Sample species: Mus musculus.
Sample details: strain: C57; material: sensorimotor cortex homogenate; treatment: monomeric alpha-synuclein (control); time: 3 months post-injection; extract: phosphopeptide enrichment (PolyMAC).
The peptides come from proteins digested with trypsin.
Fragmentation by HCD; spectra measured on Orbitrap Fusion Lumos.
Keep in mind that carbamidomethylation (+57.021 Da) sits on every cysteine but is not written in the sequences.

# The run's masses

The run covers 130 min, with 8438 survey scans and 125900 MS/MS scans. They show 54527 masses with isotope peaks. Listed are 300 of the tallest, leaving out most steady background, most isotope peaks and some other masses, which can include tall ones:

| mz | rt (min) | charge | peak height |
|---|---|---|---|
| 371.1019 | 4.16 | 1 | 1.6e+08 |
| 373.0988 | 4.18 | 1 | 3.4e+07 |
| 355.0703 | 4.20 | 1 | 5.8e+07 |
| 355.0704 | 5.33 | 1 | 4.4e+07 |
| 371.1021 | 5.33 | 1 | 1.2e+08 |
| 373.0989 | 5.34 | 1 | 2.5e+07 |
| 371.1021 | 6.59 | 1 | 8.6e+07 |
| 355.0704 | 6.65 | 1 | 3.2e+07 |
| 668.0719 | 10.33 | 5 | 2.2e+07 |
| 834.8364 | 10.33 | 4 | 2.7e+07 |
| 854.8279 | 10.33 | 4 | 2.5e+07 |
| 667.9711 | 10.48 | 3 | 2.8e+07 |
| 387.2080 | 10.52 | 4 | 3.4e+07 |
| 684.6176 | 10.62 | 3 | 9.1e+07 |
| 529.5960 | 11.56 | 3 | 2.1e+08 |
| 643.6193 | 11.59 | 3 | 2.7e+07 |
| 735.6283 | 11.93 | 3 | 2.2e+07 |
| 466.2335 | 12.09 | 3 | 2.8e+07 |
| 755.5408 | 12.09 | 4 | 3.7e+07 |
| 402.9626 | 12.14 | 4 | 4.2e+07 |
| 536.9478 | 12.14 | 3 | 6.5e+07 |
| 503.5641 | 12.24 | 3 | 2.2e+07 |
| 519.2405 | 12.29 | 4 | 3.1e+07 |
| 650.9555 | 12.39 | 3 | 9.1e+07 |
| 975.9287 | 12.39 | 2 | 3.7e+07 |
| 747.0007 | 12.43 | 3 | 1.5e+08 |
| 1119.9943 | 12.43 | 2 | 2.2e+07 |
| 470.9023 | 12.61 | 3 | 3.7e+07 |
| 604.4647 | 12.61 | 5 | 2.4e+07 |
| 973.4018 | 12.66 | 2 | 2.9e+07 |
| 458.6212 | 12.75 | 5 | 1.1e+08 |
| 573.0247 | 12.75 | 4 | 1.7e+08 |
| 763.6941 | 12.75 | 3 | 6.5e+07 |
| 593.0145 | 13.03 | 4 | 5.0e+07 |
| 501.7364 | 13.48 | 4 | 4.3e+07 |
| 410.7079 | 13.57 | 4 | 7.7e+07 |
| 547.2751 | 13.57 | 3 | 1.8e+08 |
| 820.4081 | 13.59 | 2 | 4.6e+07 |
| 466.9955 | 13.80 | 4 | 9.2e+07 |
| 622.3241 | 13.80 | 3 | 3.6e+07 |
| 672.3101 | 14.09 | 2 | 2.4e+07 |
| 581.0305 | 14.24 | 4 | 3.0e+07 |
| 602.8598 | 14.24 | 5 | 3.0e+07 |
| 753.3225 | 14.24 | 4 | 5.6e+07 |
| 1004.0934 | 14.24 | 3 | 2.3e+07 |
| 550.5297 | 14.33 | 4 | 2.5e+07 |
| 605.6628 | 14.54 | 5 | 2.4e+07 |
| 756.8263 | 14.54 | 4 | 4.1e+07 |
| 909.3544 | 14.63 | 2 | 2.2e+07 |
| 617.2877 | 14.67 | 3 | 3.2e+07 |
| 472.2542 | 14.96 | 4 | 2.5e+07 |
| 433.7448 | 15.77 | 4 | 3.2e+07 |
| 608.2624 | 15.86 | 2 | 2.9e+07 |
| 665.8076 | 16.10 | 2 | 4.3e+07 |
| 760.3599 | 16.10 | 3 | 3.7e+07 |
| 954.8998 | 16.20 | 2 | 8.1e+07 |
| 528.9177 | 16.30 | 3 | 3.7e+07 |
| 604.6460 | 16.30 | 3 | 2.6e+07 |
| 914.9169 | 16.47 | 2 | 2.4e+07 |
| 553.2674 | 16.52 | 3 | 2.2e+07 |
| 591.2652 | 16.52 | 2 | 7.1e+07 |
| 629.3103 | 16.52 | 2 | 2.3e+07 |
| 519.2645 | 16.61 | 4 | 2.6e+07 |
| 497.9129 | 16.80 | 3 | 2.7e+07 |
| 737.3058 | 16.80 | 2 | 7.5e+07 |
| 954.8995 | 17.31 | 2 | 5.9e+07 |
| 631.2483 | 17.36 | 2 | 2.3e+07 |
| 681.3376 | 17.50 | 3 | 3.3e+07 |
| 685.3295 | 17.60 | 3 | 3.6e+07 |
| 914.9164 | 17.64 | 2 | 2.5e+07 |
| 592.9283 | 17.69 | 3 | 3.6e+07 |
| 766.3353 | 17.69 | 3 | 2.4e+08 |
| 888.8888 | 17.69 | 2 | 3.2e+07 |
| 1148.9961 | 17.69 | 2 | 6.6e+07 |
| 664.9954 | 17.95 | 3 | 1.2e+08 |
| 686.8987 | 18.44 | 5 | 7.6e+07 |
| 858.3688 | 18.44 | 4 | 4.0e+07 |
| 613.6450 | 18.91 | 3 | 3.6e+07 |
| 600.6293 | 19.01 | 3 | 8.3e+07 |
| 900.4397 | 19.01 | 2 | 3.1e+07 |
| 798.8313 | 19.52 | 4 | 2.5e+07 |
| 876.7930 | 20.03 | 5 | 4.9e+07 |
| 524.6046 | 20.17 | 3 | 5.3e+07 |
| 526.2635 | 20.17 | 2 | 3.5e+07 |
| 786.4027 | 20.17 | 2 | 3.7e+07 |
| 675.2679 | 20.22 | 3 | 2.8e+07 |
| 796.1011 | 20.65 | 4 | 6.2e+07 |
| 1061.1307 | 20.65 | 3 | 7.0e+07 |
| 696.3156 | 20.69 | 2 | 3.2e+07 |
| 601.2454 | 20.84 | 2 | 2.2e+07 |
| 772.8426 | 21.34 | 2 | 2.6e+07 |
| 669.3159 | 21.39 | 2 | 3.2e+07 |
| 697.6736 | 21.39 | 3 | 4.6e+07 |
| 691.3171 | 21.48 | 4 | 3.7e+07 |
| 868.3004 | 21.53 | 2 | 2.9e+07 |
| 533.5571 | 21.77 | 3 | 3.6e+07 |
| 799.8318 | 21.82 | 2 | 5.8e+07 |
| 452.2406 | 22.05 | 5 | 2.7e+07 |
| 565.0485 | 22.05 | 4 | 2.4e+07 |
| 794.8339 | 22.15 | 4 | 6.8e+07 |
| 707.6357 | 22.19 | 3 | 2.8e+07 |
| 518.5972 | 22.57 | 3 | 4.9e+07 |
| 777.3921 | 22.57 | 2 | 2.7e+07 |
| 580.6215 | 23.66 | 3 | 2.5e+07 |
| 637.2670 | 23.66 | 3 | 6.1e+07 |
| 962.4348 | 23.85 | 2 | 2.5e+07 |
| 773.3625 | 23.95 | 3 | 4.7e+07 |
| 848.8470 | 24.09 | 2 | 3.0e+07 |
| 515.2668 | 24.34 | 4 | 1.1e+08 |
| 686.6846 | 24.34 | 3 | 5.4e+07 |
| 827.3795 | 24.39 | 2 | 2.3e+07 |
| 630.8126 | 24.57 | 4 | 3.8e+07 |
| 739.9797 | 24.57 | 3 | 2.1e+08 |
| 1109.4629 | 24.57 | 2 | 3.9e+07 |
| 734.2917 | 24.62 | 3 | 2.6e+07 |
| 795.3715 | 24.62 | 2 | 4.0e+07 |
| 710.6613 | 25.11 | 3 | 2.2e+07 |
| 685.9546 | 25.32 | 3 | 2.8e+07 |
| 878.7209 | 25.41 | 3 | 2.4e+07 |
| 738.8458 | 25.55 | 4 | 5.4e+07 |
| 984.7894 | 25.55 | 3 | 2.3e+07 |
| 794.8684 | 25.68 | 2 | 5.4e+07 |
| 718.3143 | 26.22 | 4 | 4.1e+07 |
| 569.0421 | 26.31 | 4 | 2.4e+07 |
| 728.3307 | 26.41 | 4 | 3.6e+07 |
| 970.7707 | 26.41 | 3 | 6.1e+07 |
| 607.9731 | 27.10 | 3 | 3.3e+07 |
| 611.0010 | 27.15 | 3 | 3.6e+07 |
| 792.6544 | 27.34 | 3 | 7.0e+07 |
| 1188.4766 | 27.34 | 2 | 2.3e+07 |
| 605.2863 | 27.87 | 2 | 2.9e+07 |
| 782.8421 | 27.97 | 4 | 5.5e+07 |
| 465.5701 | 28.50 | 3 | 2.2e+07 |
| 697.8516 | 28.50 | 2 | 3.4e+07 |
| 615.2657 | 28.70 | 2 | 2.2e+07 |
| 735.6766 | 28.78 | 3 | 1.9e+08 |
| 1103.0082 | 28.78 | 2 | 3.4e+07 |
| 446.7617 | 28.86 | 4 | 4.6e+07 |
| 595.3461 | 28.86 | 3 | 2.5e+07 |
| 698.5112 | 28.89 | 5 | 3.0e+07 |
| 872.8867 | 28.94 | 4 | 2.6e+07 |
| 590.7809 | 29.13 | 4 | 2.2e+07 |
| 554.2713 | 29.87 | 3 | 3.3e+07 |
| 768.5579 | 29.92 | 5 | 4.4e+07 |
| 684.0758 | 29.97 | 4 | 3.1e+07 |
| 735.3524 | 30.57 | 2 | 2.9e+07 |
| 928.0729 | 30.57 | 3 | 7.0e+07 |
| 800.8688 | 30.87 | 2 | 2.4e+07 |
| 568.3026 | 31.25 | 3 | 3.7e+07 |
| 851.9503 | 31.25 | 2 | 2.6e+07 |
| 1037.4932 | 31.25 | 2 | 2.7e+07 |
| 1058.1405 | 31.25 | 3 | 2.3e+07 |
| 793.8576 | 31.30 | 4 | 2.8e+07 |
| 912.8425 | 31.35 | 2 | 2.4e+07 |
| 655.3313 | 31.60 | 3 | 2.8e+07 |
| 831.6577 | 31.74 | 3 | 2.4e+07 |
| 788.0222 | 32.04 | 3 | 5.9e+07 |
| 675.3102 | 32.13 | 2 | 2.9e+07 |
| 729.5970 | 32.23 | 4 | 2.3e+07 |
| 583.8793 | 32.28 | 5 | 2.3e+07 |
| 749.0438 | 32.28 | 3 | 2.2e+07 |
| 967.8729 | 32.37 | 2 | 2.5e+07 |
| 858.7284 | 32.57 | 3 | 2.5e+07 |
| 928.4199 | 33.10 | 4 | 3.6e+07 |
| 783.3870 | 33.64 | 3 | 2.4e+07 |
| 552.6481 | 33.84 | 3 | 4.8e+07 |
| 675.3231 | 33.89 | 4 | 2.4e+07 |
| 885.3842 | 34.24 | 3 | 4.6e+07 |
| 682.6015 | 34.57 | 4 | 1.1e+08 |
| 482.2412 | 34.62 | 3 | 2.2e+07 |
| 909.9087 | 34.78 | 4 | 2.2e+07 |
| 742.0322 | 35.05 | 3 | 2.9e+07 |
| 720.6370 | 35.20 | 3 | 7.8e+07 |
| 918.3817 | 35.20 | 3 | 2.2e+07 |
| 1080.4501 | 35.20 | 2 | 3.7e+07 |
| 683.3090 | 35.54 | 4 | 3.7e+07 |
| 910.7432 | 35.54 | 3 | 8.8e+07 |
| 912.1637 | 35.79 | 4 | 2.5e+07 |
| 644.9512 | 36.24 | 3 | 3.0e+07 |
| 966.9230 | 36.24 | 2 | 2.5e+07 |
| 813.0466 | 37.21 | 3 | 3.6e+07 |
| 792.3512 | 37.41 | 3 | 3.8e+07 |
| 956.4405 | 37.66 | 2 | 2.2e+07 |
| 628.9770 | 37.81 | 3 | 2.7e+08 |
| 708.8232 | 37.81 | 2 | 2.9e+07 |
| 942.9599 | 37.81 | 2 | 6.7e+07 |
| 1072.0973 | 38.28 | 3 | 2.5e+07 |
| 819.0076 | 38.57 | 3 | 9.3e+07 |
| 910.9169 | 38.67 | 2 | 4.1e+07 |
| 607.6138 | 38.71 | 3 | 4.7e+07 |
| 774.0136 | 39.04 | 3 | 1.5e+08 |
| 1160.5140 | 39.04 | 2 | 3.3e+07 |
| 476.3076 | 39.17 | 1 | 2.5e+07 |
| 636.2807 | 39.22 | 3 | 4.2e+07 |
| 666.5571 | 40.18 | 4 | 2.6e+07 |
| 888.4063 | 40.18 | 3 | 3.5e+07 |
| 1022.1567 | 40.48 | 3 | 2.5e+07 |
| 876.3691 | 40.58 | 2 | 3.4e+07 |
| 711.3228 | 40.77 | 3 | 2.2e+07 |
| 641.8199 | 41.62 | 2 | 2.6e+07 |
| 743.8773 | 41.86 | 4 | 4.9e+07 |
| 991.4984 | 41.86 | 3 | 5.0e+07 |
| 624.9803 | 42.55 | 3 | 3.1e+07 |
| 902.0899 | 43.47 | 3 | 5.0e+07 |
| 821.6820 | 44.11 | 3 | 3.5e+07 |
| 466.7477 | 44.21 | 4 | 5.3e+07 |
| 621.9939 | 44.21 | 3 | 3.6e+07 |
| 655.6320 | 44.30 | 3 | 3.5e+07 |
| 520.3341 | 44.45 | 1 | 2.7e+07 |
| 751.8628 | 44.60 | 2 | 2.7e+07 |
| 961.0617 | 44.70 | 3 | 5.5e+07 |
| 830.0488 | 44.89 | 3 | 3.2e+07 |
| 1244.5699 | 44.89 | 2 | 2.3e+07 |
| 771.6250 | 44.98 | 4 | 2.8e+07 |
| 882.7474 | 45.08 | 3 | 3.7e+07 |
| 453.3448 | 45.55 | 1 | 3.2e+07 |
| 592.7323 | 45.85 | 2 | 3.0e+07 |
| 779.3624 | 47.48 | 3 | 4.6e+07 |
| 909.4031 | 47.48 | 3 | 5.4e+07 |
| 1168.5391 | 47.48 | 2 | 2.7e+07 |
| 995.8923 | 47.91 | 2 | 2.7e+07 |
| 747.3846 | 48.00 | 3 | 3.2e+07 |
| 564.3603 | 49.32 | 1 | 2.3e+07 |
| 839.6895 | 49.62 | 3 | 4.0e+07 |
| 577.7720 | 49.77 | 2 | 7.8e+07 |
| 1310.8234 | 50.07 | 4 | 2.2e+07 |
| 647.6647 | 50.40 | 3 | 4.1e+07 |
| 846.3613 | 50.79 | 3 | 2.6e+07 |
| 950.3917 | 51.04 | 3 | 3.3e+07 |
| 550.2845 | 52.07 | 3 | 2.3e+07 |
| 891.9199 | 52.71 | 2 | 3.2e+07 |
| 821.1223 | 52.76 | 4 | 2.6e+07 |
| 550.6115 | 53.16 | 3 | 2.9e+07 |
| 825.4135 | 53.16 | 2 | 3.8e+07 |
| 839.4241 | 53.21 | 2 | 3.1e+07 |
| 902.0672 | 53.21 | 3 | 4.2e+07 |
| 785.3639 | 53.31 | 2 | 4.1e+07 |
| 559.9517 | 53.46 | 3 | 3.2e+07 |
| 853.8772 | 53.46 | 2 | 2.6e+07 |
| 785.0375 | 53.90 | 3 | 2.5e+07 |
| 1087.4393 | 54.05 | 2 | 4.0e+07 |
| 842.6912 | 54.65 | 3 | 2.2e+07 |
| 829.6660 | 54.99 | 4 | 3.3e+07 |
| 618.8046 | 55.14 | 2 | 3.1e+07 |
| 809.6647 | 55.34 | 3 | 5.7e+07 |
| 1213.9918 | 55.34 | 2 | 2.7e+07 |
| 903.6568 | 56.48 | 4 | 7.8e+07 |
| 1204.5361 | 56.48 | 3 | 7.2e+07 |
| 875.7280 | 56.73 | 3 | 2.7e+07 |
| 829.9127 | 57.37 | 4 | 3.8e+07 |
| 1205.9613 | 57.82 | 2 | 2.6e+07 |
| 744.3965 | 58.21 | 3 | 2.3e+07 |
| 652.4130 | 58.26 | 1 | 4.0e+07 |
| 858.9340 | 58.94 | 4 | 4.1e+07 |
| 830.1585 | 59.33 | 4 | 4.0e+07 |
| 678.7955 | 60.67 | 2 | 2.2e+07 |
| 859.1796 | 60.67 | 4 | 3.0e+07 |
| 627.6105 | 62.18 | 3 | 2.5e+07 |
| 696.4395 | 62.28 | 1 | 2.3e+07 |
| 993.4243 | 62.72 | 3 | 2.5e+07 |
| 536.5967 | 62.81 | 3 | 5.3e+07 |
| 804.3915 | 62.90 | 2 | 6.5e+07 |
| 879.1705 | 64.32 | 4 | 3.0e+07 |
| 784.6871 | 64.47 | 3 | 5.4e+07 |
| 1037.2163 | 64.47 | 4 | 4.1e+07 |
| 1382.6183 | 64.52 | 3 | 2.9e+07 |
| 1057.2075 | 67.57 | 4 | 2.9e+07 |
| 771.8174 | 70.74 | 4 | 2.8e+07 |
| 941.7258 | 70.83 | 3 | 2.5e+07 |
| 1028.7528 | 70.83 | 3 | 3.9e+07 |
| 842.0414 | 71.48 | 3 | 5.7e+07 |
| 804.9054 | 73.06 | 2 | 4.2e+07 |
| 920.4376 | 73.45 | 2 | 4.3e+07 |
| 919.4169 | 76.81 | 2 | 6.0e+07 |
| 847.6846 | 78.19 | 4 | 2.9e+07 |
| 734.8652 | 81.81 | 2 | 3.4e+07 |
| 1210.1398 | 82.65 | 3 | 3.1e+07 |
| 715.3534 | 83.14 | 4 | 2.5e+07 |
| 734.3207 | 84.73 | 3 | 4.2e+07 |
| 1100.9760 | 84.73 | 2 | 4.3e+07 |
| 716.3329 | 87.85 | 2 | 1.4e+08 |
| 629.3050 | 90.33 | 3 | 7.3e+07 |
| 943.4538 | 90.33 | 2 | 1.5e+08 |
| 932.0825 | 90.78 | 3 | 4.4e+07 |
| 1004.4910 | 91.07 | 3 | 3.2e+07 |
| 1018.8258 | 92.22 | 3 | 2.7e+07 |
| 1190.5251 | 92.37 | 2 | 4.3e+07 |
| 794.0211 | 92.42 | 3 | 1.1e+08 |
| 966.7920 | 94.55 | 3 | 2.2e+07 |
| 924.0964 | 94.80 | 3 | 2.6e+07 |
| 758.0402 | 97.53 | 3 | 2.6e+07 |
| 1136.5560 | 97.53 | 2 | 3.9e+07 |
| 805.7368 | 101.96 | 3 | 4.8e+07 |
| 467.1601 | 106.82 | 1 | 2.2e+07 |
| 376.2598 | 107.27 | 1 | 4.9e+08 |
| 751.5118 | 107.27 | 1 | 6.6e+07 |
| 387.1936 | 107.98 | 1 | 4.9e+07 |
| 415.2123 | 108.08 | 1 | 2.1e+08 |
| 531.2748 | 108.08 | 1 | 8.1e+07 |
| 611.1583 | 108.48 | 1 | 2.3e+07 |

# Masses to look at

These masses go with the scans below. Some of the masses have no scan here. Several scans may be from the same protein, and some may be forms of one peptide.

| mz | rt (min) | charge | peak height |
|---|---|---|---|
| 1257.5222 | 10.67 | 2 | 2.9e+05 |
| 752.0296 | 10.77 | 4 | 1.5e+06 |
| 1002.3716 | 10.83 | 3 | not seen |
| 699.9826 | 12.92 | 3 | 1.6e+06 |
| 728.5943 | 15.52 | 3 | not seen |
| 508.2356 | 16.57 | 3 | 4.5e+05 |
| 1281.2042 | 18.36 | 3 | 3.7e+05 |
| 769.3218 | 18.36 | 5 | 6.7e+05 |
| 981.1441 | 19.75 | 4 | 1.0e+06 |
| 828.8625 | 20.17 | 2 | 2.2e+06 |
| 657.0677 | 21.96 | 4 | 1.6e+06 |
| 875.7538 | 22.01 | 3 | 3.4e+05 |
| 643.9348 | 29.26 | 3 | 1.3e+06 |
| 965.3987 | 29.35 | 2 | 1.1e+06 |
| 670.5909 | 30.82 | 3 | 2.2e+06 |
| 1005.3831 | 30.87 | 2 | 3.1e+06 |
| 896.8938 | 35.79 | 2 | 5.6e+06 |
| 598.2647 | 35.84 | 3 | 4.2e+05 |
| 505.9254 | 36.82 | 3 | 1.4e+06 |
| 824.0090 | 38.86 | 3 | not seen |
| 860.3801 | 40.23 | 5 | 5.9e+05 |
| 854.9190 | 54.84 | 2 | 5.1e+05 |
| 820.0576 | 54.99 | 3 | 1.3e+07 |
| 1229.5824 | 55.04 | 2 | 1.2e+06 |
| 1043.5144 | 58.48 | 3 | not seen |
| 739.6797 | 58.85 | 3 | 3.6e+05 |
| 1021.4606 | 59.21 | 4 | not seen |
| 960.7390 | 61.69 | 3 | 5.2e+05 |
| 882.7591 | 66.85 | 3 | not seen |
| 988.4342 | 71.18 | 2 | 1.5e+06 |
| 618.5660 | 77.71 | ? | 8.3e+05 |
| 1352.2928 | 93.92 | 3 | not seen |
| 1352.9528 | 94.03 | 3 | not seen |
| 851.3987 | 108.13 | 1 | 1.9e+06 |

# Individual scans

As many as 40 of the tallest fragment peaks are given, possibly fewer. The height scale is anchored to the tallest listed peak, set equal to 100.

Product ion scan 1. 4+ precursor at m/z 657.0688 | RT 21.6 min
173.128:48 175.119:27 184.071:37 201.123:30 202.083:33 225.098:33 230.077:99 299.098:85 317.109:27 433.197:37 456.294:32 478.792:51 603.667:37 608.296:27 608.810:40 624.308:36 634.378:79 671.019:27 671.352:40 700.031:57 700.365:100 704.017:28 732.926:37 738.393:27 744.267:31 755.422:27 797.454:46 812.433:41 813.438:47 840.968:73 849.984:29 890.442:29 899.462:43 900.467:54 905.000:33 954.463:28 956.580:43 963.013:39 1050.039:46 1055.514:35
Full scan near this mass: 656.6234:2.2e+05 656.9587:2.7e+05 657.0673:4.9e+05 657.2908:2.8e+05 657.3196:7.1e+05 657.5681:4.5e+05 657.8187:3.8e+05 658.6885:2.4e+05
Peptide call: NDSLSSDQSESVRPS[+79.9663]PPKPHRPK (80%); alternatively NDSLSSDQSES[+79.9663]VRPSPPKPHRPK (10%)
Fragment assignments for the leading candidate: a2 = 202.083 | b2 = 230.077 | b3-H2O = 299.098 | b3 = 317.109 | y8²⁺ = 478.792 | y5 = 634.378 | y13-H3PO4²⁺ = 732.926 | y14-H3PO4²⁺ = 797.454 | y15-H3PO4²⁺ = 840.968 | y16-H3PO4²⁺ = 905.000 | y8 = 956.580

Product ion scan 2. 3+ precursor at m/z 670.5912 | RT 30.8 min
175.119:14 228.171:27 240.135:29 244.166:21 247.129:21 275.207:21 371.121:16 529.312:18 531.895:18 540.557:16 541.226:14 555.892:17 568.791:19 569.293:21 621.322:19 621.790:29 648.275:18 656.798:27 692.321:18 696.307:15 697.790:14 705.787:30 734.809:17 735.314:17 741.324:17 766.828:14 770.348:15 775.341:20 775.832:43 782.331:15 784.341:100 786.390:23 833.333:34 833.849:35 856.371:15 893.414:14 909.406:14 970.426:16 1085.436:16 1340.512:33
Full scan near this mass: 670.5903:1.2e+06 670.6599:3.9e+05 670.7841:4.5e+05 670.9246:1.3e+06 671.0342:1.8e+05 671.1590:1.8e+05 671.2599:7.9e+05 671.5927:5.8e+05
Peptide call: VKGSNYHLS[+79.9663]DNDAS[+79.9663]DVE (85%)
Fragment assignments: b2 = 228.171 | y2 = 247.129 | b11²⁺ = 648.275 | b12-H3PO4²⁺ = 656.798 | b13-H3PO4²⁺ = 692.321 | b12²⁺ = 705.787 | b7 = 786.390 | b15-H3PO4²⁺ = 833.333

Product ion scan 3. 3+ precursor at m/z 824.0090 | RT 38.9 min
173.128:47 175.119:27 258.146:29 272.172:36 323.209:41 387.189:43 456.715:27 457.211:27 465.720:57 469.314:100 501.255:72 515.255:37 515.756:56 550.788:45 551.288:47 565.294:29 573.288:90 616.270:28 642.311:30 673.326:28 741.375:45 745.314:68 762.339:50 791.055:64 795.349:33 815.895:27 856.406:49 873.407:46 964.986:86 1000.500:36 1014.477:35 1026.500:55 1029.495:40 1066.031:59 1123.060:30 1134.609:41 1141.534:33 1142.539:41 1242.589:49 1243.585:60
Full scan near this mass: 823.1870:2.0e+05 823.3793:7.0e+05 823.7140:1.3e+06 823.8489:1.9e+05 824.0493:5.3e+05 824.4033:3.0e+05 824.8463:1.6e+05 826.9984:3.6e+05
Peptide call: no reliable match

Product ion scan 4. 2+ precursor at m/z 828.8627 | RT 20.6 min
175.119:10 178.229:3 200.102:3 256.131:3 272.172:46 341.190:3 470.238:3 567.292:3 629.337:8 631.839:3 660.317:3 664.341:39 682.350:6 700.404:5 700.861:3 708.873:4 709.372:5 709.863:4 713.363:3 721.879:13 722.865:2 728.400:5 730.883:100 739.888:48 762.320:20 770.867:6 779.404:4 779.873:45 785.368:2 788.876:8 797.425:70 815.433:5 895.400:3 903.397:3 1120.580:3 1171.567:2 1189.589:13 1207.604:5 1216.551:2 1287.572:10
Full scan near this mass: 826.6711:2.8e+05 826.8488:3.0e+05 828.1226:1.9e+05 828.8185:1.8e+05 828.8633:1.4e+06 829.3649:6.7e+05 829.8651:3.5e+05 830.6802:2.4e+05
Peptide call: AQTTARVS[+79.9663]PPES[+79.9663]PR (99%)
Fragment assignments: y1 = 175.119 | b2 = 200.102 | y2 = 272.172 | y3-H3PO4 = 341.190 | y4-H3PO4 = 470.238 | y5-H3PO4 = 567.292 | b6 = 629.337 | y6-H3PO4 = 664.341 | b7 = 728.400 | y6 = 762.320 | precursor-H3PO4²⁺ = 779.873 | b8-H3PO4 = 797.425 | b8 = 895.400 | b11-H3PO4 = 1120.580 | b12-H3PO4 = 1287.572

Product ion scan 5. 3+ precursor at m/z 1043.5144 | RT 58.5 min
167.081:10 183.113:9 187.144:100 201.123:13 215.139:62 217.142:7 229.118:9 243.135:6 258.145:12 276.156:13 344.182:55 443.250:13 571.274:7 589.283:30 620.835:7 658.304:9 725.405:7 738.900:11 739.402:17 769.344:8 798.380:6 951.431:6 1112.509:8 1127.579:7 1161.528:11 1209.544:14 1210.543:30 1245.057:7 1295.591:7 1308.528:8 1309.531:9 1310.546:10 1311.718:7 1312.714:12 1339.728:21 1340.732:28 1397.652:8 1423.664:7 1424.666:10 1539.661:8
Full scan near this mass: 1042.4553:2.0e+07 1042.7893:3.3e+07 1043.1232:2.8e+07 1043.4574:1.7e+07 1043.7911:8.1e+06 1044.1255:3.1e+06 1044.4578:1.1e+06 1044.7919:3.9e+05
Peptide call: VSIQSRPGSSQLVHIPEETQENISTS[+79.9663]PK (35%); alternatively VSIQSRPGSSQLVHIPEETQENIS[+79.9663]TSPK (10%); alternatively VSIQSRPGSSQLVHIPEETQENIST[+79.9663]SPK (10%)
Fragment assignments for the leading candidate: b12²⁺ = 620.835 | b14²⁺ = 738.900 | b14²⁺+i = 739.402 | b11 = 1127.579 | b13 = 1339.728 | b13+i = 1340.732 | y13 = 1539.661

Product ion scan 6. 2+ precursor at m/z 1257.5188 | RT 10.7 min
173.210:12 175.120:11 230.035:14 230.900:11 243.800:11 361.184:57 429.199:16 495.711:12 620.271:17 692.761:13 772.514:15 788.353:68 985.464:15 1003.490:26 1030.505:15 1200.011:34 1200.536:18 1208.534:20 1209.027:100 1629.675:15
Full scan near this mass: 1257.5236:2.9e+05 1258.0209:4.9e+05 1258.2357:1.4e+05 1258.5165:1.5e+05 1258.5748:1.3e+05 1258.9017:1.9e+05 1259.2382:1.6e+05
Peptide call: AVEEQGDDQDS[+79.9663]EKSKPAGSDGER (75%); alternatively AVEEQGDDQDSEKS[+79.9663]KPAGSDGER (15%)
Fragment assignments for the leading candidate: y1 = 175.120 | y3 = 361.184 | b4 = 429.199 | y6 = 620.271 | y8 = 788.353 | y10-H2O = 985.464 | y10 = 1003.490 | precursor-H3PO4²⁺ = 1208.534

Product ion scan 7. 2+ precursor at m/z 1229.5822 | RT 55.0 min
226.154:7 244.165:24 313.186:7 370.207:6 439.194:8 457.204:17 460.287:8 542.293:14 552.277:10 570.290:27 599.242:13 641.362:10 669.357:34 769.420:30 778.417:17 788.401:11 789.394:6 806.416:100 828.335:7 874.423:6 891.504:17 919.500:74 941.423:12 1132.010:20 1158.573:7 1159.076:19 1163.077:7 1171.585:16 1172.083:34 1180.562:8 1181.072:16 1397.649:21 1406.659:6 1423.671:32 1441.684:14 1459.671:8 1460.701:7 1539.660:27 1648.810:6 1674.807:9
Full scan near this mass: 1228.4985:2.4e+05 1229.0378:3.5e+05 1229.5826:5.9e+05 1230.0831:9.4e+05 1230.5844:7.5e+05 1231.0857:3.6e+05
Peptide call: PGSSQLVHIPEETQENISTS[+79.9663]PK (85%)
Fragment assignments: y2-H2O = 226.154 | y2 = 244.165 | y3-H3PO4 = 313.186 | b5-H2O = 439.194 | b5 = 457.204 | a6 = 542.293 | b6-H2O = 552.277 | b6 = 570.290 | y5 = 599.242 | a7 = 641.362 | b7 = 669.357 | a8 = 778.417 | b8-H2O = 788.401 | b8-NH3 = 789.394 | b8 = 806.416 | a9 = 891.504 | b9 = 919.500 | y13-H3PO4 = 1441.684 | y13 = 1539.660

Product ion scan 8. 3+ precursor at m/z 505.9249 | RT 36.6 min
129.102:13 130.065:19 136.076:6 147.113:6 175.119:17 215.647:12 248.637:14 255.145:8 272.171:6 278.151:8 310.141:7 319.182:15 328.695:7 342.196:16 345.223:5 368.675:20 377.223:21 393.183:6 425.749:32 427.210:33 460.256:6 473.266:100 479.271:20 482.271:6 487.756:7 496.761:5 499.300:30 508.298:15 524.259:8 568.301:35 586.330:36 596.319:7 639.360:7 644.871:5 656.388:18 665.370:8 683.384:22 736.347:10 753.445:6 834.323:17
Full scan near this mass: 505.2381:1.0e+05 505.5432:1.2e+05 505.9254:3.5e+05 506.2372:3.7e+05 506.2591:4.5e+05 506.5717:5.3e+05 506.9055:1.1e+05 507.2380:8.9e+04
Peptide call: VRGWS[+79.9663]PPPEVRR (99%)
Fragment assignments: y1 = 175.119 | y3²⁺ = 215.647 | y5²⁺ = 328.695 | y6²⁺ = 377.223 | y7²⁺ = 425.749 | y8-H3PO4²⁺ = 460.256 | precursor-H3PO4³⁺ = 473.266 | int PEVR = 482.271 | b5-H3PO4 = 568.301 | y5-NH3 = 639.360 | y5 = 656.388 | y6 = 753.445

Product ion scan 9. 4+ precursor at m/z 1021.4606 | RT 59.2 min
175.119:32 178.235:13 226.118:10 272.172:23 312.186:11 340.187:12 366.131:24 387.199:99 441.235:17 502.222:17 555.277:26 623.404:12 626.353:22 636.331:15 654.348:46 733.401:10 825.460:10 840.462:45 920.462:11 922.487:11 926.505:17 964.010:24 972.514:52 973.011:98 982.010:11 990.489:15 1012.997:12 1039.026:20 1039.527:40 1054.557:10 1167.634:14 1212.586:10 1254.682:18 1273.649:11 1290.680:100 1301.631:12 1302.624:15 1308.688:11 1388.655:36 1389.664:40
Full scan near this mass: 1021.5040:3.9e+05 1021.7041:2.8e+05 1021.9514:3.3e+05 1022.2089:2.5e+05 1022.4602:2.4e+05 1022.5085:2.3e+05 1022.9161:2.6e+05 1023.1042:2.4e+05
Peptide call: SDYATYSNSNHAAPSSNAS[+79.9663]PPEGFASHSLQTSDVVIHR at M+1 (40%); alternatively SDYATY[+79.9663]SNSNHAAPSSNASPPEGFASHSLQTSDVVIHR at M+1 (10%); alternatively SDYATYSNSNHAAPS[+79.9663]SNASPPEGFASHSLQTSDVVIHR at M+1 (10%); alternatively SDYATYSNSNHAAPSS[+79.9663]NASPPEGFASHSLQTSDVVIHR at M+1 (10%)
Fragment assignments for the leading candidate: y1 = 175.119 | b3 = 366.131 | y5 = 623.404 | y7 = 825.460 | y8 = 926.505 | y18²⁺ = 990.489 | y19²⁺ = 1039.026 | y19²⁺+i = 1039.527 | y9 = 1054.557 | y10 = 1167.634 | y11 = 1254.682 | y25-H3PO4²⁺ = 1301.631

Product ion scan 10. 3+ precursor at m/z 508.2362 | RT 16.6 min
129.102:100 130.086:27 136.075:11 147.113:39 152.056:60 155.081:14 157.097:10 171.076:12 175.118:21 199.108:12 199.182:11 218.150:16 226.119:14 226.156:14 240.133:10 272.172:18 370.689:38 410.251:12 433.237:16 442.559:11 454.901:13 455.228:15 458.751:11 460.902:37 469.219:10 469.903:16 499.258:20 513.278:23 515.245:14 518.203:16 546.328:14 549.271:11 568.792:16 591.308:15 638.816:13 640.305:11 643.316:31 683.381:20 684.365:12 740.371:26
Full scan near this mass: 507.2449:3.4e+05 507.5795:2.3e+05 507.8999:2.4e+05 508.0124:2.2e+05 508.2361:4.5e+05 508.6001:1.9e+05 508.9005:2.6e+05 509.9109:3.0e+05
Peptide call: TS[+79.9663]TQENVHLSQAK (65%); alternatively T[+79.9663]STQENVHLSQAK (25%); alternatively TST[+79.9663]QENVHLSQAK (5%)
Fragment assignments for the leading candidate: y1-H2O = 129.102 | y1-NH3 = 130.086 | y1 = 147.113 | b2-H3PO4 = 171.076 | y2 = 218.150 | y4 = 433.237 | y9²⁺ = 513.278 | y5 = 546.328 | y10-NH3²⁺ = 568.792 | y6 = 683.381

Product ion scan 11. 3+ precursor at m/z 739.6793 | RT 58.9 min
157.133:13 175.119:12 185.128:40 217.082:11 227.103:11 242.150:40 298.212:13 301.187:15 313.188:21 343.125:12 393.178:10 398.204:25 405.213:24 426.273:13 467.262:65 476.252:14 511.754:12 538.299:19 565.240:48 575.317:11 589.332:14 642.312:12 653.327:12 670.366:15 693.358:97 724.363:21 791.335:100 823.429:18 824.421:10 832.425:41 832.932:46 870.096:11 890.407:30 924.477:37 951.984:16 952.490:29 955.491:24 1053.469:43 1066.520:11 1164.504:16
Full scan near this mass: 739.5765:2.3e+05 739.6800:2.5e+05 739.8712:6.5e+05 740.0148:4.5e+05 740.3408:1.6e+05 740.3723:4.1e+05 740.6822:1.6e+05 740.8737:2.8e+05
Peptide call: TDGS[+79.9663]ISGDRQPVTVADYISR (90%)
Fragment assignments: y1 = 175.119 | b2 = 217.082 | b4-H3PO4 = 343.125 | y4 = 538.299 | y5 = 653.327 | y6 = 724.363 | y7 = 823.429 | y15²⁺ = 832.425 | y15²⁺+i = 832.932 | y8 = 924.477 | y18-H3PO4²⁺ = 951.984 | y18-H3PO4²⁺+i = 952.490

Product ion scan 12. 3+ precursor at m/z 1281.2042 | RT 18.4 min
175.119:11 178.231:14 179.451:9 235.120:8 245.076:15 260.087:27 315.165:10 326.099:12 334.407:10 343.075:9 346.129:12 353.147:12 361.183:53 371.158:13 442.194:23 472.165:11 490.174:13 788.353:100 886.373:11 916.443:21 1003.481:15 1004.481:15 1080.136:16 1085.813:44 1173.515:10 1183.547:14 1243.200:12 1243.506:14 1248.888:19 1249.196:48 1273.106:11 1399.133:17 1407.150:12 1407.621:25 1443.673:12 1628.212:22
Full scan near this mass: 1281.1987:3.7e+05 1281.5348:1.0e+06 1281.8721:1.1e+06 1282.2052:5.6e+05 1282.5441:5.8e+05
Peptide call: SGDETPGSEAPGDKAVEEQGDDQDS[+79.9663]EKSKPAGSDGER (45%); alternatively SGDETPGS[+79.9663]EAPGDKAVEEQGDDQDSEKSKPAGSDGER (30%); alternatively SGDET[+79.9663]PGSEAPGDKAVEEQGDDQDSEKSKPAGSDGER (10%)
Fragment assignments for the leading candidate: y1 = 175.119 | int DE = 245.076 | b3 = 260.087 | int DKA = 315.165 | y3 = 361.183 | int PGSE = 371.158 | int PGSEA = 442.194 | b5-H2O = 472.165 | b5 = 490.174 | y8 = 788.353 | y9 = 916.443 | y10 = 1003.481 | y10+i = 1004.481

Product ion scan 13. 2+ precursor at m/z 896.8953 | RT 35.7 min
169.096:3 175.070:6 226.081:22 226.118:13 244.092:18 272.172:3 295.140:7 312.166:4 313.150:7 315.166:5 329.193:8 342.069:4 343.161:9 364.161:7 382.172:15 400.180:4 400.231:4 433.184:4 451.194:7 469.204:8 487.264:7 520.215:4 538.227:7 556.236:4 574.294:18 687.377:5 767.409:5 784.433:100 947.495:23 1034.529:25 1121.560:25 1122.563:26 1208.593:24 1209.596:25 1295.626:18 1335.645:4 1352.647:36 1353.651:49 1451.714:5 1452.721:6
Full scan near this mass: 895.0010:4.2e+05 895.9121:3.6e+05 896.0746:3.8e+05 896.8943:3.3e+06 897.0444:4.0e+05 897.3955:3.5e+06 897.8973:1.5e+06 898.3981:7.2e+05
Peptide call: SSS[+79.9663]VGSSSSYPISSAGPR (75%); alternatively S[+79.9663]SSVGSSSSYPISSAGPR (10%); alternatively SS[+79.9663]SVGSSSSYPISSAGPR (10%)
Fragment assignments for the leading candidate: b2 = 175.070 | int AGP = 226.118 | b3-H3PO4 = 244.092 | y2 = 272.172 | y3-NH3 = 312.166 | int SAGP = 313.150 | y3 = 329.193 | b3 = 342.069 | b4-H3PO4 = 343.161 | b5-H3PO4 = 400.180 | y4 = 400.231 | y5 = 487.264 | y6 = 574.294 | y7 = 687.377 | y8-NH3 = 767.409 | y8 = 784.433 | y9 = 947.495 | y10 = 1034.529 | y11 = 1121.560 | y11+i = 1122.563 | y12 = 1208.593 | y12+i = 1209.596 | y13 = 1295.626 | y14 = 1352.647 | y14+i = 1353.651 | y15 = 1451.714 | y15+i = 1452.721

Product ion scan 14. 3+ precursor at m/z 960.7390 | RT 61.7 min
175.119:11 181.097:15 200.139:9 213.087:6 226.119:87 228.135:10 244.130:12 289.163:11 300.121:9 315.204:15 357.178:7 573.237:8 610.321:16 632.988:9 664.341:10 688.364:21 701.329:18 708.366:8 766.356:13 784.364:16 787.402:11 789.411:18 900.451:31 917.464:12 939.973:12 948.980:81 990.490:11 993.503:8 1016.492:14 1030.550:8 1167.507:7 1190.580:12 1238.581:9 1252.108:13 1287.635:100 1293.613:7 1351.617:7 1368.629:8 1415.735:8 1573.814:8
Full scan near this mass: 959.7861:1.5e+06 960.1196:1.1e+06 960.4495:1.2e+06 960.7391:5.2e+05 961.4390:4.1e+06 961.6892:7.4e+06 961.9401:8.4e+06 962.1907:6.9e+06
Peptide call: DNSS[+79.9663]IDKEDNQSVCSQESLFLDNR (20%); alternatively DNS[+79.9663]SIDKEDNQSVCSQESLFLDNR (20%); alternatively DNSSIDKEDNQS[+79.9663]VCSQESLFLDNR (10%); alternatively DNSSIDKEDNQSVCS[+79.9663]QESLFLDNR (5%)
Fragment assignments for the leading candidate: y1 = 175.119 | y2 = 289.163 | y5 = 664.341 | y8 = 993.503 | y10-H2O = 1190.580 | y11-NH3 = 1351.617 | y11 = 1368.629

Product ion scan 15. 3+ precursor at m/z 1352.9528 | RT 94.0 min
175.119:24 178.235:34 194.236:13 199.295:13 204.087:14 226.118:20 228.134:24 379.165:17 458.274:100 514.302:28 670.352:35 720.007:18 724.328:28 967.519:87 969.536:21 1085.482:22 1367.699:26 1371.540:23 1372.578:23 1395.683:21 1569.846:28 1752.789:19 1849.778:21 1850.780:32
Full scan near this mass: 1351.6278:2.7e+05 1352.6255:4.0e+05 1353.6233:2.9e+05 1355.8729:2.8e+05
Peptide call: QILPT[+79.9663]PSLIPTIEEEDSDEDCPQGSQQPSLPDPVSR at M+2 (35%); alternatively QILPTPS[+79.9663]LIPTIEEEDSDEDCPQGSQQPSLPDPVSR at M+2 (15%)
Fragment assignments for the leading candidate: y1 = 175.119 | int PQ = 226.118 | y4 = 458.274 | y6 = 670.352 | y9 = 967.519 | y13 = 1367.699

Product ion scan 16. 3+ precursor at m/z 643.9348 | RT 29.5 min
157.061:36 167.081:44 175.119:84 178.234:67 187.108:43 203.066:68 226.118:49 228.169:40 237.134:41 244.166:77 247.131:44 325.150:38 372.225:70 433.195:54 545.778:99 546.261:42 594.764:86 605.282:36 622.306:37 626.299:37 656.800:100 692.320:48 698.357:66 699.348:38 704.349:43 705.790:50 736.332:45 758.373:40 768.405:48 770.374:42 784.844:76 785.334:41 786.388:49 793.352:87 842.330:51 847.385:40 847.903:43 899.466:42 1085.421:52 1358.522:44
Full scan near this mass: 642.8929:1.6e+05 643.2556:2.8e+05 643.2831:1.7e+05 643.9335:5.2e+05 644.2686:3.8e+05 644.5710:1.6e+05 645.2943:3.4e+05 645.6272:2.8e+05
Relative to scan 2, this peptide measures about 79.97 Da lighter. Recurring here: that scan's b2, b7, b12²⁺ and y2.
Peptide call: VKGSNYHLS[+79.9663]DNDASDVE (90%)
Fragment assignments: b2 = 228.169 | y2 = 247.131 | b4 = 372.225 | b12-H3PO4²⁺ = 656.800 | b13-H3PO4²⁺ = 692.320 | b12²⁺ = 705.790 | b7 = 786.388 | b15-H3PO4²⁺ = 793.352 | b15²⁺ = 842.330 | b8 = 899.466

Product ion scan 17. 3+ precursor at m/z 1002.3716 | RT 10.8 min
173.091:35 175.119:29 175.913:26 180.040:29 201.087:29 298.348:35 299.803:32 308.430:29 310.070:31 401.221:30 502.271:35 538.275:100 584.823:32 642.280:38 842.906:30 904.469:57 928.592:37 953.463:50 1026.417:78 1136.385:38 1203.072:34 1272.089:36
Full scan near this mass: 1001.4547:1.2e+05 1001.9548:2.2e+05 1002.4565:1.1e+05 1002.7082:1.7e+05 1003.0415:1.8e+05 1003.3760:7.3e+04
Peptide call: AEEGGES[+79.9663]EGDAS[+79.9663]EKDAKEGGSDGDHPER (55%)
Fragment assignments: a2 = 173.091 | y1 = 175.119 | b2 = 201.087 | y3 = 401.221 | y4 = 538.275 | y12²⁺ = 642.280 | y10 = 1026.417

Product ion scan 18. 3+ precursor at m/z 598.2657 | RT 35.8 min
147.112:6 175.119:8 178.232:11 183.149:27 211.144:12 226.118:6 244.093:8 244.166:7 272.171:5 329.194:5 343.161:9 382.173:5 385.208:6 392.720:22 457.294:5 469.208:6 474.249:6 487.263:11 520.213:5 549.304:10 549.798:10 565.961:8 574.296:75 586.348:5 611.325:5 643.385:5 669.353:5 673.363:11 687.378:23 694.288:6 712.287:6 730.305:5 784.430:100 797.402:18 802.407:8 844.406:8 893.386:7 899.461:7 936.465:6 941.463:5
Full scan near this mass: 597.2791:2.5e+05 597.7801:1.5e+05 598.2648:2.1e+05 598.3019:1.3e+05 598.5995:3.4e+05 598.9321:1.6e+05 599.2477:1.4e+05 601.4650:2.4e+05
Peptide call: SS[+79.9663]SVGSSSSYPISSAGPR (20%); alternatively S[+79.9663]SSVGSSSSYPISSAGPR (15%); alternatively SSS[+79.9663]VGSSSSYPISSAGPR (15%); alternatively SSSVGSS[+79.9663]SSYPISSAGPR (15%)
Fragment assignments for the leading candidate: y1 = 175.119 | int PI-CO = 183.149 | int PI = 211.144 | int AGP = 226.118 | b3-H3PO4 = 244.093 | y2 = 272.171 | y3 = 329.194 | b4-H3PO4 = 343.161 | int PISS = 385.208 | y8²⁺ = 392.720 | y9²⁺ = 474.249 | y5 = 487.263 | y6 = 574.296 | y7 = 687.378 | y8 = 784.430

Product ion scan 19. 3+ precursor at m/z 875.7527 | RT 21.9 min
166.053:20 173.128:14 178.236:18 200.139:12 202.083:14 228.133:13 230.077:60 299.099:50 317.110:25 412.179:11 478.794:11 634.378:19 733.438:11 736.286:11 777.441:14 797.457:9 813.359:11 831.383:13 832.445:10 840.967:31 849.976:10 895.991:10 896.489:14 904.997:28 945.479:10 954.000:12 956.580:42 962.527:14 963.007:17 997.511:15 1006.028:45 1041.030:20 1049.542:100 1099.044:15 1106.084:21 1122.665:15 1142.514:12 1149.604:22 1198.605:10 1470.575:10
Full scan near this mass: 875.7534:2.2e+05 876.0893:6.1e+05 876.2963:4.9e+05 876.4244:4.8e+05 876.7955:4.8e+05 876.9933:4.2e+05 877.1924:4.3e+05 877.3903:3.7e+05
Peptide call: NDSLSSDQSESVRPS[+79.9663]PPKPHRPK (95%)
Fragment assignments: a2 = 202.083 | b2 = 230.077 | b3-H2O = 299.099 | b3 = 317.110 | b4-H2O = 412.179 | y8²⁺ = 478.794 | y5 = 634.378 | y14-H3PO4²⁺ = 797.457 | y15-H3PO4²⁺ = 840.967 | y16-H3PO4²⁺ = 904.997 | y16-NH3²⁺ = 945.479 | y8 = 956.580 | y18-H3PO4²⁺ = 1006.028 | y19-H3PO4²⁺ = 1049.542 | y20-H3PO4²⁺ = 1106.084 | y10-H3PO4 = 1122.665 | y21-H3PO4²⁺ = 1149.604 | y21²⁺ = 1198.605

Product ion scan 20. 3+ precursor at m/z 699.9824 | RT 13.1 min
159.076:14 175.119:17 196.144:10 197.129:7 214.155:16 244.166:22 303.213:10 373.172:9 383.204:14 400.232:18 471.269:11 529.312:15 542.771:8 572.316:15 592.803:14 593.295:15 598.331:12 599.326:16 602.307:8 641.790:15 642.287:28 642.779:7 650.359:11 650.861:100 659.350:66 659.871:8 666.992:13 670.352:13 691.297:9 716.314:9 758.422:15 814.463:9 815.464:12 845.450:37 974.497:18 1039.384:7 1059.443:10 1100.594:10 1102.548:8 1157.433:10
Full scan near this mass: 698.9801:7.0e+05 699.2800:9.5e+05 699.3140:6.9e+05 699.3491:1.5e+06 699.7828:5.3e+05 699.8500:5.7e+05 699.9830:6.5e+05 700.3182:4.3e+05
Peptide call: DACKKS[+79.9663]PEQESVSTAPQR (99%)
Fragment assignments: a2 = 159.076 | y1 = 175.119 | y3-NH3 = 383.204 | y3 = 400.232 | y4 = 471.269 | y10-H2O²⁺ = 542.771 | y5 = 572.316 | y6 = 659.350 | y7 = 758.422 | y8 = 845.450 | y9 = 974.497 | y10 = 1102.548

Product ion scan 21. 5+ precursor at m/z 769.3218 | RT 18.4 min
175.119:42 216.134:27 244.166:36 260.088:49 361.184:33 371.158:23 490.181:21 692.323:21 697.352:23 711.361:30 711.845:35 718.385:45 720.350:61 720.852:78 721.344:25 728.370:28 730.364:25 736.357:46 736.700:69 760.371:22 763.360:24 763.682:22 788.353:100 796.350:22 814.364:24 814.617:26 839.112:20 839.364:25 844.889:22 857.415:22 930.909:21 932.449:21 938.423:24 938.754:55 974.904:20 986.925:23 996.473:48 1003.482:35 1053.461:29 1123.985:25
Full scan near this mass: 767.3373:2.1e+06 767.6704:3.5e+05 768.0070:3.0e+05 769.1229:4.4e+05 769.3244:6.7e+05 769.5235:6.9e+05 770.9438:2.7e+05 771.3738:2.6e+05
Peptide call: SGDETPGSEAPGDKAVEEQGDDQDS[+79.9663]EKSKPAGSDGER at M+1 (25%); alternatively SGDETPGS[+79.9663]EAPGDKAVEEQGDDQDSEKSKPAGSDGER at M+1 (15%); alternatively SGDETPGSEAPGDKAVEEQGDDQ[+0.9840]DS[+79.9663]EKSKPAGSDGER (10%)
Fragment assignments for the leading candidate: y1 = 175.119 | b3 = 260.088 | y3 = 361.184 | int PGSE = 371.158 | b5 = 490.181 | y8 = 788.353 | b17²⁺ = 814.364 | y10 = 1003.482

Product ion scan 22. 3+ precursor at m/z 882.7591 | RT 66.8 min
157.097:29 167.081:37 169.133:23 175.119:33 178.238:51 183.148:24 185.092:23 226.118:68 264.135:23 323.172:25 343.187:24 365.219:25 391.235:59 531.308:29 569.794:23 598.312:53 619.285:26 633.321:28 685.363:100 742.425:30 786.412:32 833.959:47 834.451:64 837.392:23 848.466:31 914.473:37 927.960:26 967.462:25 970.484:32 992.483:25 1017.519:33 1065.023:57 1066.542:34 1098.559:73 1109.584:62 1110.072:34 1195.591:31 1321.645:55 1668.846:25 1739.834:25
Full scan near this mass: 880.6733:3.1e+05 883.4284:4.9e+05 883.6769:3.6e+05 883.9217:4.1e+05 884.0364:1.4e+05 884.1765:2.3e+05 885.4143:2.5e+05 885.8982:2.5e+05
Peptide call: GGGASSPAPVVFTVGS[+79.9663]PPSGATPPQSTR (85%)
Fragment assignments: y1 = 175.119 | int PPQ = 323.172 | y6²⁺ = 343.187 | int PAPV = 365.219 | y12²⁺ = 598.312 | y6 = 685.363 | y7 = 786.412 | y9 = 914.473 | y22-H3PO4²⁺ = 1066.542 | y11 = 1098.559 | y23-H3PO4²⁺ = 1110.072 | y12 = 1195.591 | y14-H3PO4 = 1321.645 | y17-H3PO4 = 1668.846

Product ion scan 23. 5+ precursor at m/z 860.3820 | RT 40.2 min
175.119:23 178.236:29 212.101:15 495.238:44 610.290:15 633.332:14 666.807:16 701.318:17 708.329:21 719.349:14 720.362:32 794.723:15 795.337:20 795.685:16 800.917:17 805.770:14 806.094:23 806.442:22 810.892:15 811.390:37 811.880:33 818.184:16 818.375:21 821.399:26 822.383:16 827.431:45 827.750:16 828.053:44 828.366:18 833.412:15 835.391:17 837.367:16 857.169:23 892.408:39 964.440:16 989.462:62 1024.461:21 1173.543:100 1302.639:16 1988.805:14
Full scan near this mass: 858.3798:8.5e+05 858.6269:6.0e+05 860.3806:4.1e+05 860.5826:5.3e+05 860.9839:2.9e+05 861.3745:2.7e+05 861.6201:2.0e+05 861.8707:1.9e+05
Peptide call: NPGSTNHIPFHEDS[+79.9663]PCGSQNSSEHSVIKPSPGDSSGNLSR at M+1 (45%); alternatively NPGSTNHIPFHEDSPCGSQNSS[+79.9663]EHSVIKPSPGDSSGNLSR at M+1 (10%); alternatively NPGSTNHIPFHEDSPCGSQNS[+79.9663]SEHSVIKPSPGDSSGNLSR at M+1 (10%); alternatively NPGSTNHIPFHEDSPCGS[+79.9663]QNSSEHSVIKPSPGDSSGNLSR at M+1 (10%)
Fragment assignments for the leading candidate: y1 = 175.119 | b2 = 212.101 | y10²⁺ = 495.238 | y6 = 633.332 | y7 = 720.362 | y16²⁺ = 800.917 | b8 = 821.399 | y8 = 835.391 | y39⁵⁺ = 837.367 | y9 = 892.408 | y10 = 989.462 | y12 = 1173.543

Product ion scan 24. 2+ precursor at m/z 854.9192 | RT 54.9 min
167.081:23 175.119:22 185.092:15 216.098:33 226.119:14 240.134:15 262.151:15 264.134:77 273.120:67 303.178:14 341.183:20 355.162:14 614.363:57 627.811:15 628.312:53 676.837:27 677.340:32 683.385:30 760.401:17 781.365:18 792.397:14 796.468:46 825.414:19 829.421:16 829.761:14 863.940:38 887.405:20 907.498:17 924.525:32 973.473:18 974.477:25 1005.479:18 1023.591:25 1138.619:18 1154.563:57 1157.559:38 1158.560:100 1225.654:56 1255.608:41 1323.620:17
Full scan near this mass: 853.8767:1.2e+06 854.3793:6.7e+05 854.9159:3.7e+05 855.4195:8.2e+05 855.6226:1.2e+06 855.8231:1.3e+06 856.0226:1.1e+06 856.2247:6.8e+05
Peptide call: TNGISDVQIS[+79.9663]PTLQR (99%)
Fragment assignments: y1 = 175.119 | b2 = 216.098 | b3 = 273.120 | y2 = 303.178 | y5 = 614.363 | y6-H3PO4 = 683.385 | y6 = 781.365 | y7-H3PO4 = 796.468 | y8-H3PO4 = 924.525 | y8-NH3 = 1005.479 | y9-H3PO4 = 1023.591 | y10-H3PO4 = 1138.619 | y11-H3PO4 = 1225.654 | y11 = 1323.620

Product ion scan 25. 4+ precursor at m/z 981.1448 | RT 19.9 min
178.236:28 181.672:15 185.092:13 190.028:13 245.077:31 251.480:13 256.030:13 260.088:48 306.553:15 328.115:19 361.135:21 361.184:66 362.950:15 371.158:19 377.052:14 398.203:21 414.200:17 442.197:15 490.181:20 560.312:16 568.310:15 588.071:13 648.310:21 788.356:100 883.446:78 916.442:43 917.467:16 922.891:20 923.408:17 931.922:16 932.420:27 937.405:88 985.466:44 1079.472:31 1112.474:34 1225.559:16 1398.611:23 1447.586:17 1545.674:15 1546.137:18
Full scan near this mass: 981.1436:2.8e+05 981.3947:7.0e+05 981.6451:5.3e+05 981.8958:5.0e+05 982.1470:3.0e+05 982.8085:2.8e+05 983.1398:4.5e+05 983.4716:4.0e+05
Peptide call: SGDETPGS[+79.9663]EAPGDKAVEEQGDDQDSEKS[+79.9663]KPAGSDGER (30%); alternatively SGDETPGSEAPGDKAVEEQGDDQDS[+79.9663]EKS[+79.9663]KPAGSDGER (15%); alternatively SGDETPGS[+79.9663]EAPGDKAVEEQGDDQDS[+79.9663]EKSKPAGSDGER (10%)
Fragment assignments for the leading candidate: b3 = 260.088 | y3 = 361.184 | int PGDK = 398.203 | b5 = 490.181 | int PGDKAV = 568.310 | y8 = 788.356 | y10-H3PO4 = 985.466

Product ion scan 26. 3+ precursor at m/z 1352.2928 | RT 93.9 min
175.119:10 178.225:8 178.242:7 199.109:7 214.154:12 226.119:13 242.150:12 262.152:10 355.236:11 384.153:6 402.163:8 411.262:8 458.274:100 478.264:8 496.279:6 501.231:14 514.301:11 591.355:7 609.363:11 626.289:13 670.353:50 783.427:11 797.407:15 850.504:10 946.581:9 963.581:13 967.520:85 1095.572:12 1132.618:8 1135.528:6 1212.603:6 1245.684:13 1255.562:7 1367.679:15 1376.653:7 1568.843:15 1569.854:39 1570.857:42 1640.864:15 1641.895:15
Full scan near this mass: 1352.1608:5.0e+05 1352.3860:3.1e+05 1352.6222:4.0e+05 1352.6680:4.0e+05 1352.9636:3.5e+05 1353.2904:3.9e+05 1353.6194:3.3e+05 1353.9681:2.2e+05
Peptide call: QILPTPSLIPTIEEEDS[+79.9663]DEDCPQGSQQPSLPDPVSR (40%); alternatively QILPTPSLIPT[+79.9663]IEEEDSDEDCPQGSQQPSLPDPVSR (35%); alternatively QILPTPSLIPTIEEEDSDEDCPQGS[+79.9663]QQPSLPDPVSR (15%)
Fragment assignments for the leading candidate: y1 = 175.119 | int PT = 199.109 | a2 = 214.154 | int PQ = 226.119 | b2 = 242.150 | y2 = 262.152 | b3 = 355.236 | int PSLI = 411.262 | y4 = 458.274 | int PTPSL = 496.279 | int PTPSLI = 609.363 | int PQGSQQ = 626.289 | y6 = 670.353 | y7 = 783.427 | b8 = 850.504 | b9 = 963.581 | y9 = 967.520 | y10 = 1095.572 | y13 = 1367.679

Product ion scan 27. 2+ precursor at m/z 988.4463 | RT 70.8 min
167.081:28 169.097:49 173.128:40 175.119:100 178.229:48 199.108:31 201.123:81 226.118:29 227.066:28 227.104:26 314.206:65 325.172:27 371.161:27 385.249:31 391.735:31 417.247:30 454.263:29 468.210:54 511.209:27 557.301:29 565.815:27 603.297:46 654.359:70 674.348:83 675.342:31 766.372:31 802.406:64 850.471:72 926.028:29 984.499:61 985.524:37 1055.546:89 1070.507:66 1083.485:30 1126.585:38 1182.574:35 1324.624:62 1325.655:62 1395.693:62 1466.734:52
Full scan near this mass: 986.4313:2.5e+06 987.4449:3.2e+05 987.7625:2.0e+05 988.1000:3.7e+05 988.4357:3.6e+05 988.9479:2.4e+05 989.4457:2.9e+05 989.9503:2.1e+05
Peptide call: SLLAAES[+79.9663]AAS[+79.9663]LQGAELER (99%)
Fragment assignments: a2 = 173.128 | y1 = 175.119 | b2 = 201.123 | b3 = 314.206 | b4 = 385.249 | y3 = 417.247 | y6 = 674.348 | y7 = 802.406 | y9-H3PO4 = 984.499 | y10-H3PO4 = 1055.546 | y11-H3PO4 = 1126.585

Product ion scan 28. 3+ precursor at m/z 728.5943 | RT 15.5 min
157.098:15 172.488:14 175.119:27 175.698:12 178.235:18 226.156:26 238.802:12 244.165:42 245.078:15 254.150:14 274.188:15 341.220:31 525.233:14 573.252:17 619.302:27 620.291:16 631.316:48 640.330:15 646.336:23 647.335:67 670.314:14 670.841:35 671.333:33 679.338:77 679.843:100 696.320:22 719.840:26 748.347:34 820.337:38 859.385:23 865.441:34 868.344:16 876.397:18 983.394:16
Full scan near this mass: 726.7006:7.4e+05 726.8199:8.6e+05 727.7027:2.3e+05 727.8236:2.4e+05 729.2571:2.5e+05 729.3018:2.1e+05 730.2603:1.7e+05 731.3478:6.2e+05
Peptide call: RADS[+79.9663]ES[+79.9663]EEDEQESEEVR (90%)
Fragment assignments: y1 = 175.119 | y2 = 274.188 | y5 = 619.302 | y6 = 748.347 | y7-NH3 = 859.385 | y7 = 876.397

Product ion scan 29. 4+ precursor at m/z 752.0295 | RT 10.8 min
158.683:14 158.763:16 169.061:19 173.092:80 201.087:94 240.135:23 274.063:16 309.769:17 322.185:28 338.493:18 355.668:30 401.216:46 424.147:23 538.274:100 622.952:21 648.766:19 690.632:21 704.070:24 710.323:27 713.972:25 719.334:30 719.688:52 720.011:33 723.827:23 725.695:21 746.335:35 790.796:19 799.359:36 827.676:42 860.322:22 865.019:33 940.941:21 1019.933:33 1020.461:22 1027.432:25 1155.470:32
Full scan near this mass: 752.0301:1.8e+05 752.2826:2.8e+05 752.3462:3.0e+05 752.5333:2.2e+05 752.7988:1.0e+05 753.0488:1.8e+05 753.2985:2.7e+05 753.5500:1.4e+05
Peptide call: AEEGGES[+79.9663]EGDAS[+79.9663]EKDAKEGGSDGDHPER (85%)
Fragment assignments: a2 = 173.092 | b2 = 201.087 | y6²⁺ = 355.668 | y3 = 401.216 | y4 = 538.274 | y6 = 710.323 | y15²⁺ = 799.359 | y20-H3PO4²⁺ = 1019.933 | y11 = 1155.470

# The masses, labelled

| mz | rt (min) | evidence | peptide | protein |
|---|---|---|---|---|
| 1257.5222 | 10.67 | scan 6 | AVEEQGDDQDS[+79.9663]EKSKPAGSDGER (site uncertain) | Hnrnpul2 |
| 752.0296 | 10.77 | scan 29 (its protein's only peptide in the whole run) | AEEGGES[+79.9663]EGDAS[+79.9663]EKDAKEGGSDGDHPER | Htatsf1 (rests on one peptide) |
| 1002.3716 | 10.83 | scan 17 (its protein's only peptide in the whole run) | AEEGGES[+79.9663]EGDAS[+79.9663]EKDAKEGGSDGDHPER (uncertain) | Htatsf1, if the peptide is right (rests on one peptide) |
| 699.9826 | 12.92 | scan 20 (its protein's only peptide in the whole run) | DACKKS[+79.9663]PEQESVSTAPQR | Spart (rests on one peptide) |
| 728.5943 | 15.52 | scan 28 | RADS[+79.9663]ES[+79.9663]EEDEQESEEVR | Splicing factor C9orf78 homolog (Q3TQI7) |
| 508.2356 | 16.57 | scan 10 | TS[+79.9663]TQENVHLSQAK (site uncertain) | Mboat2 |
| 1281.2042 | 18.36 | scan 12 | SGDETPGSEAPGDKAVEEQGDDQDS[+79.9663]EKSKPAGSDGER (site uncertain) | Hnrnpul2 |
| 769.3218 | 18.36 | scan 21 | SGDETPGSEAPGDKAVEEQGDDQDS[+79.9663]EKSKPAGSDGER at M+1 (only a guess) | Hnrnpul2, if the peptide is right |
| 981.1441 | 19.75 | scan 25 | SGDETPGS[+79.9663]EAPGDKAVEEQGDDQDSEKS[+79.9663]KPAGSDGER (only a guess) | Hnrnpul2, if the peptide is right |
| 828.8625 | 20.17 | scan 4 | AQTTARVS[+79.9663]PPES[+79.9663]PR | Rims1 |
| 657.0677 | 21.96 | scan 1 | NDSLSSDQSESVRPS[+79.9663]PPKPHRPK (site uncertain) | Rims1 |
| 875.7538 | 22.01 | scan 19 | NDSLSSDQSESVRPS[+79.9663]PPKPHRPK | Rims1 |
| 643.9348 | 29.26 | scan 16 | VKGSNYHLS[+79.9663]DNDASDVE | Slc2a13 |
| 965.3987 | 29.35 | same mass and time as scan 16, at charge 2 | VKGSNYHLS[+79.9663]DNDASDVE | Slc2a13 |
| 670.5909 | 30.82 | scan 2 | VKGSNYHLS[+79.9663]DNDAS[+79.9663]DVE | Slc2a13 |
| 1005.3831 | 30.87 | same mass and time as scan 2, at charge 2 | VKGSNYHLS[+79.9663]DNDAS[+79.9663]DVE | Slc2a13 |
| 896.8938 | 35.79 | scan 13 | SSS[+79.9663]VGSSSSYPISSAGPR (site uncertain) | Plec |
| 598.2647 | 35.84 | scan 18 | SS[+79.9663]SVGSSSSYPISSAGPR (only a guess) | Plec, if the peptide is right |
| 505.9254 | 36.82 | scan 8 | VRGWS[+79.9663]PPPEVRR | Acss2 |
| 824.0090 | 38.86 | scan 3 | unknown | - |
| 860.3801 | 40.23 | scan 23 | NPGSTNHIPFHEDS[+79.9663]PCGSQNSSEHSVIKPSPGDSSGNLSR at M+1 (only a guess) | Wdr47, if the peptide is right |
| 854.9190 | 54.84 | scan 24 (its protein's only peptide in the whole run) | TNGISDVQIS[+79.9663]PTLQR | Jak2 (rests on one peptide) |
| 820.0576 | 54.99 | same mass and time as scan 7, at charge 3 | PGSSQLVHIPEETQENISTS[+79.9663]PK | Plppr4 |
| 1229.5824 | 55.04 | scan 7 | PGSSQLVHIPEETQENISTS[+79.9663]PK | Plppr4 |
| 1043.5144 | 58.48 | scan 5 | VSIQSRPGSSQLVHIPEETQENISTS[+79.9663]PK (only a guess) | Plppr4, if the peptide is right |
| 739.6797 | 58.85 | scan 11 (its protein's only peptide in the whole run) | TDGS[+79.9663]ISGDRQPVTVADYISR | Fxr2 (rests on one peptide) |
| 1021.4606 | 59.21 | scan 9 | SDYATYSNSNHAAPSSNAS[+79.9663]PPEGFASHSLQTSDVVIHR at M+1 (only a guess) | Magi2, if the peptide is right |
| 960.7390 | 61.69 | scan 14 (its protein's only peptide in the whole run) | DNSS[+79.9663]IDKEDNQSVCSQESLFLDNR (only a guess) | Arpp21, if the peptide is right (rests on one peptide) |
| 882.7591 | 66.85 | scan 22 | GGGASSPAPVVFTVGS[+79.9663]PPSGATPPQSTR | Ulk1 |
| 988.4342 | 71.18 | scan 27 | SLLAAES[+79.9663]AAS[+79.9663]LQGAELER | Slc2a13 |
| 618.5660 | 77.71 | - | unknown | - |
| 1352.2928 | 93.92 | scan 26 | QILPTPSLIPTIEEEDS[+79.9663]DEDCPQGSQQPSLPDPVSR (site uncertain) | a variant or close relative of Fam13c |
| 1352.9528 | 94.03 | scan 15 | QILPT[+79.9663]PSLIPTIEEEDSDEDCPQGSQQPSLPDPVSR at M+2 (only a guess) | a variant or close relative of Fam13c, if the peptide is right |
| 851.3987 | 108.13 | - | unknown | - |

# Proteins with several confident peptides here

- Scans 1, 4 and 19: 2 peptides of Regulating synaptic membrane exocytosis 1 (Rims1, F6VBV0). These scans cover residues 436-449 and 512-534 of its 1666 residues.
- Scans 2, 16 and 27: 2 peptides of Proton myo-inositol cotransporter (Slc2a13, Q3UHK1). These scans cover residues 38-55 and 621-637 of its 637 residues.
- Scans 6 and 12: 2 peptides of Heterogeneous nuclear ribonucleoprotein U-like protein 2 (Hnrnpul2, Q00PI9). These scans cover residues 159-195 of its 745 residues. Scans 21 and 25 may belong here too.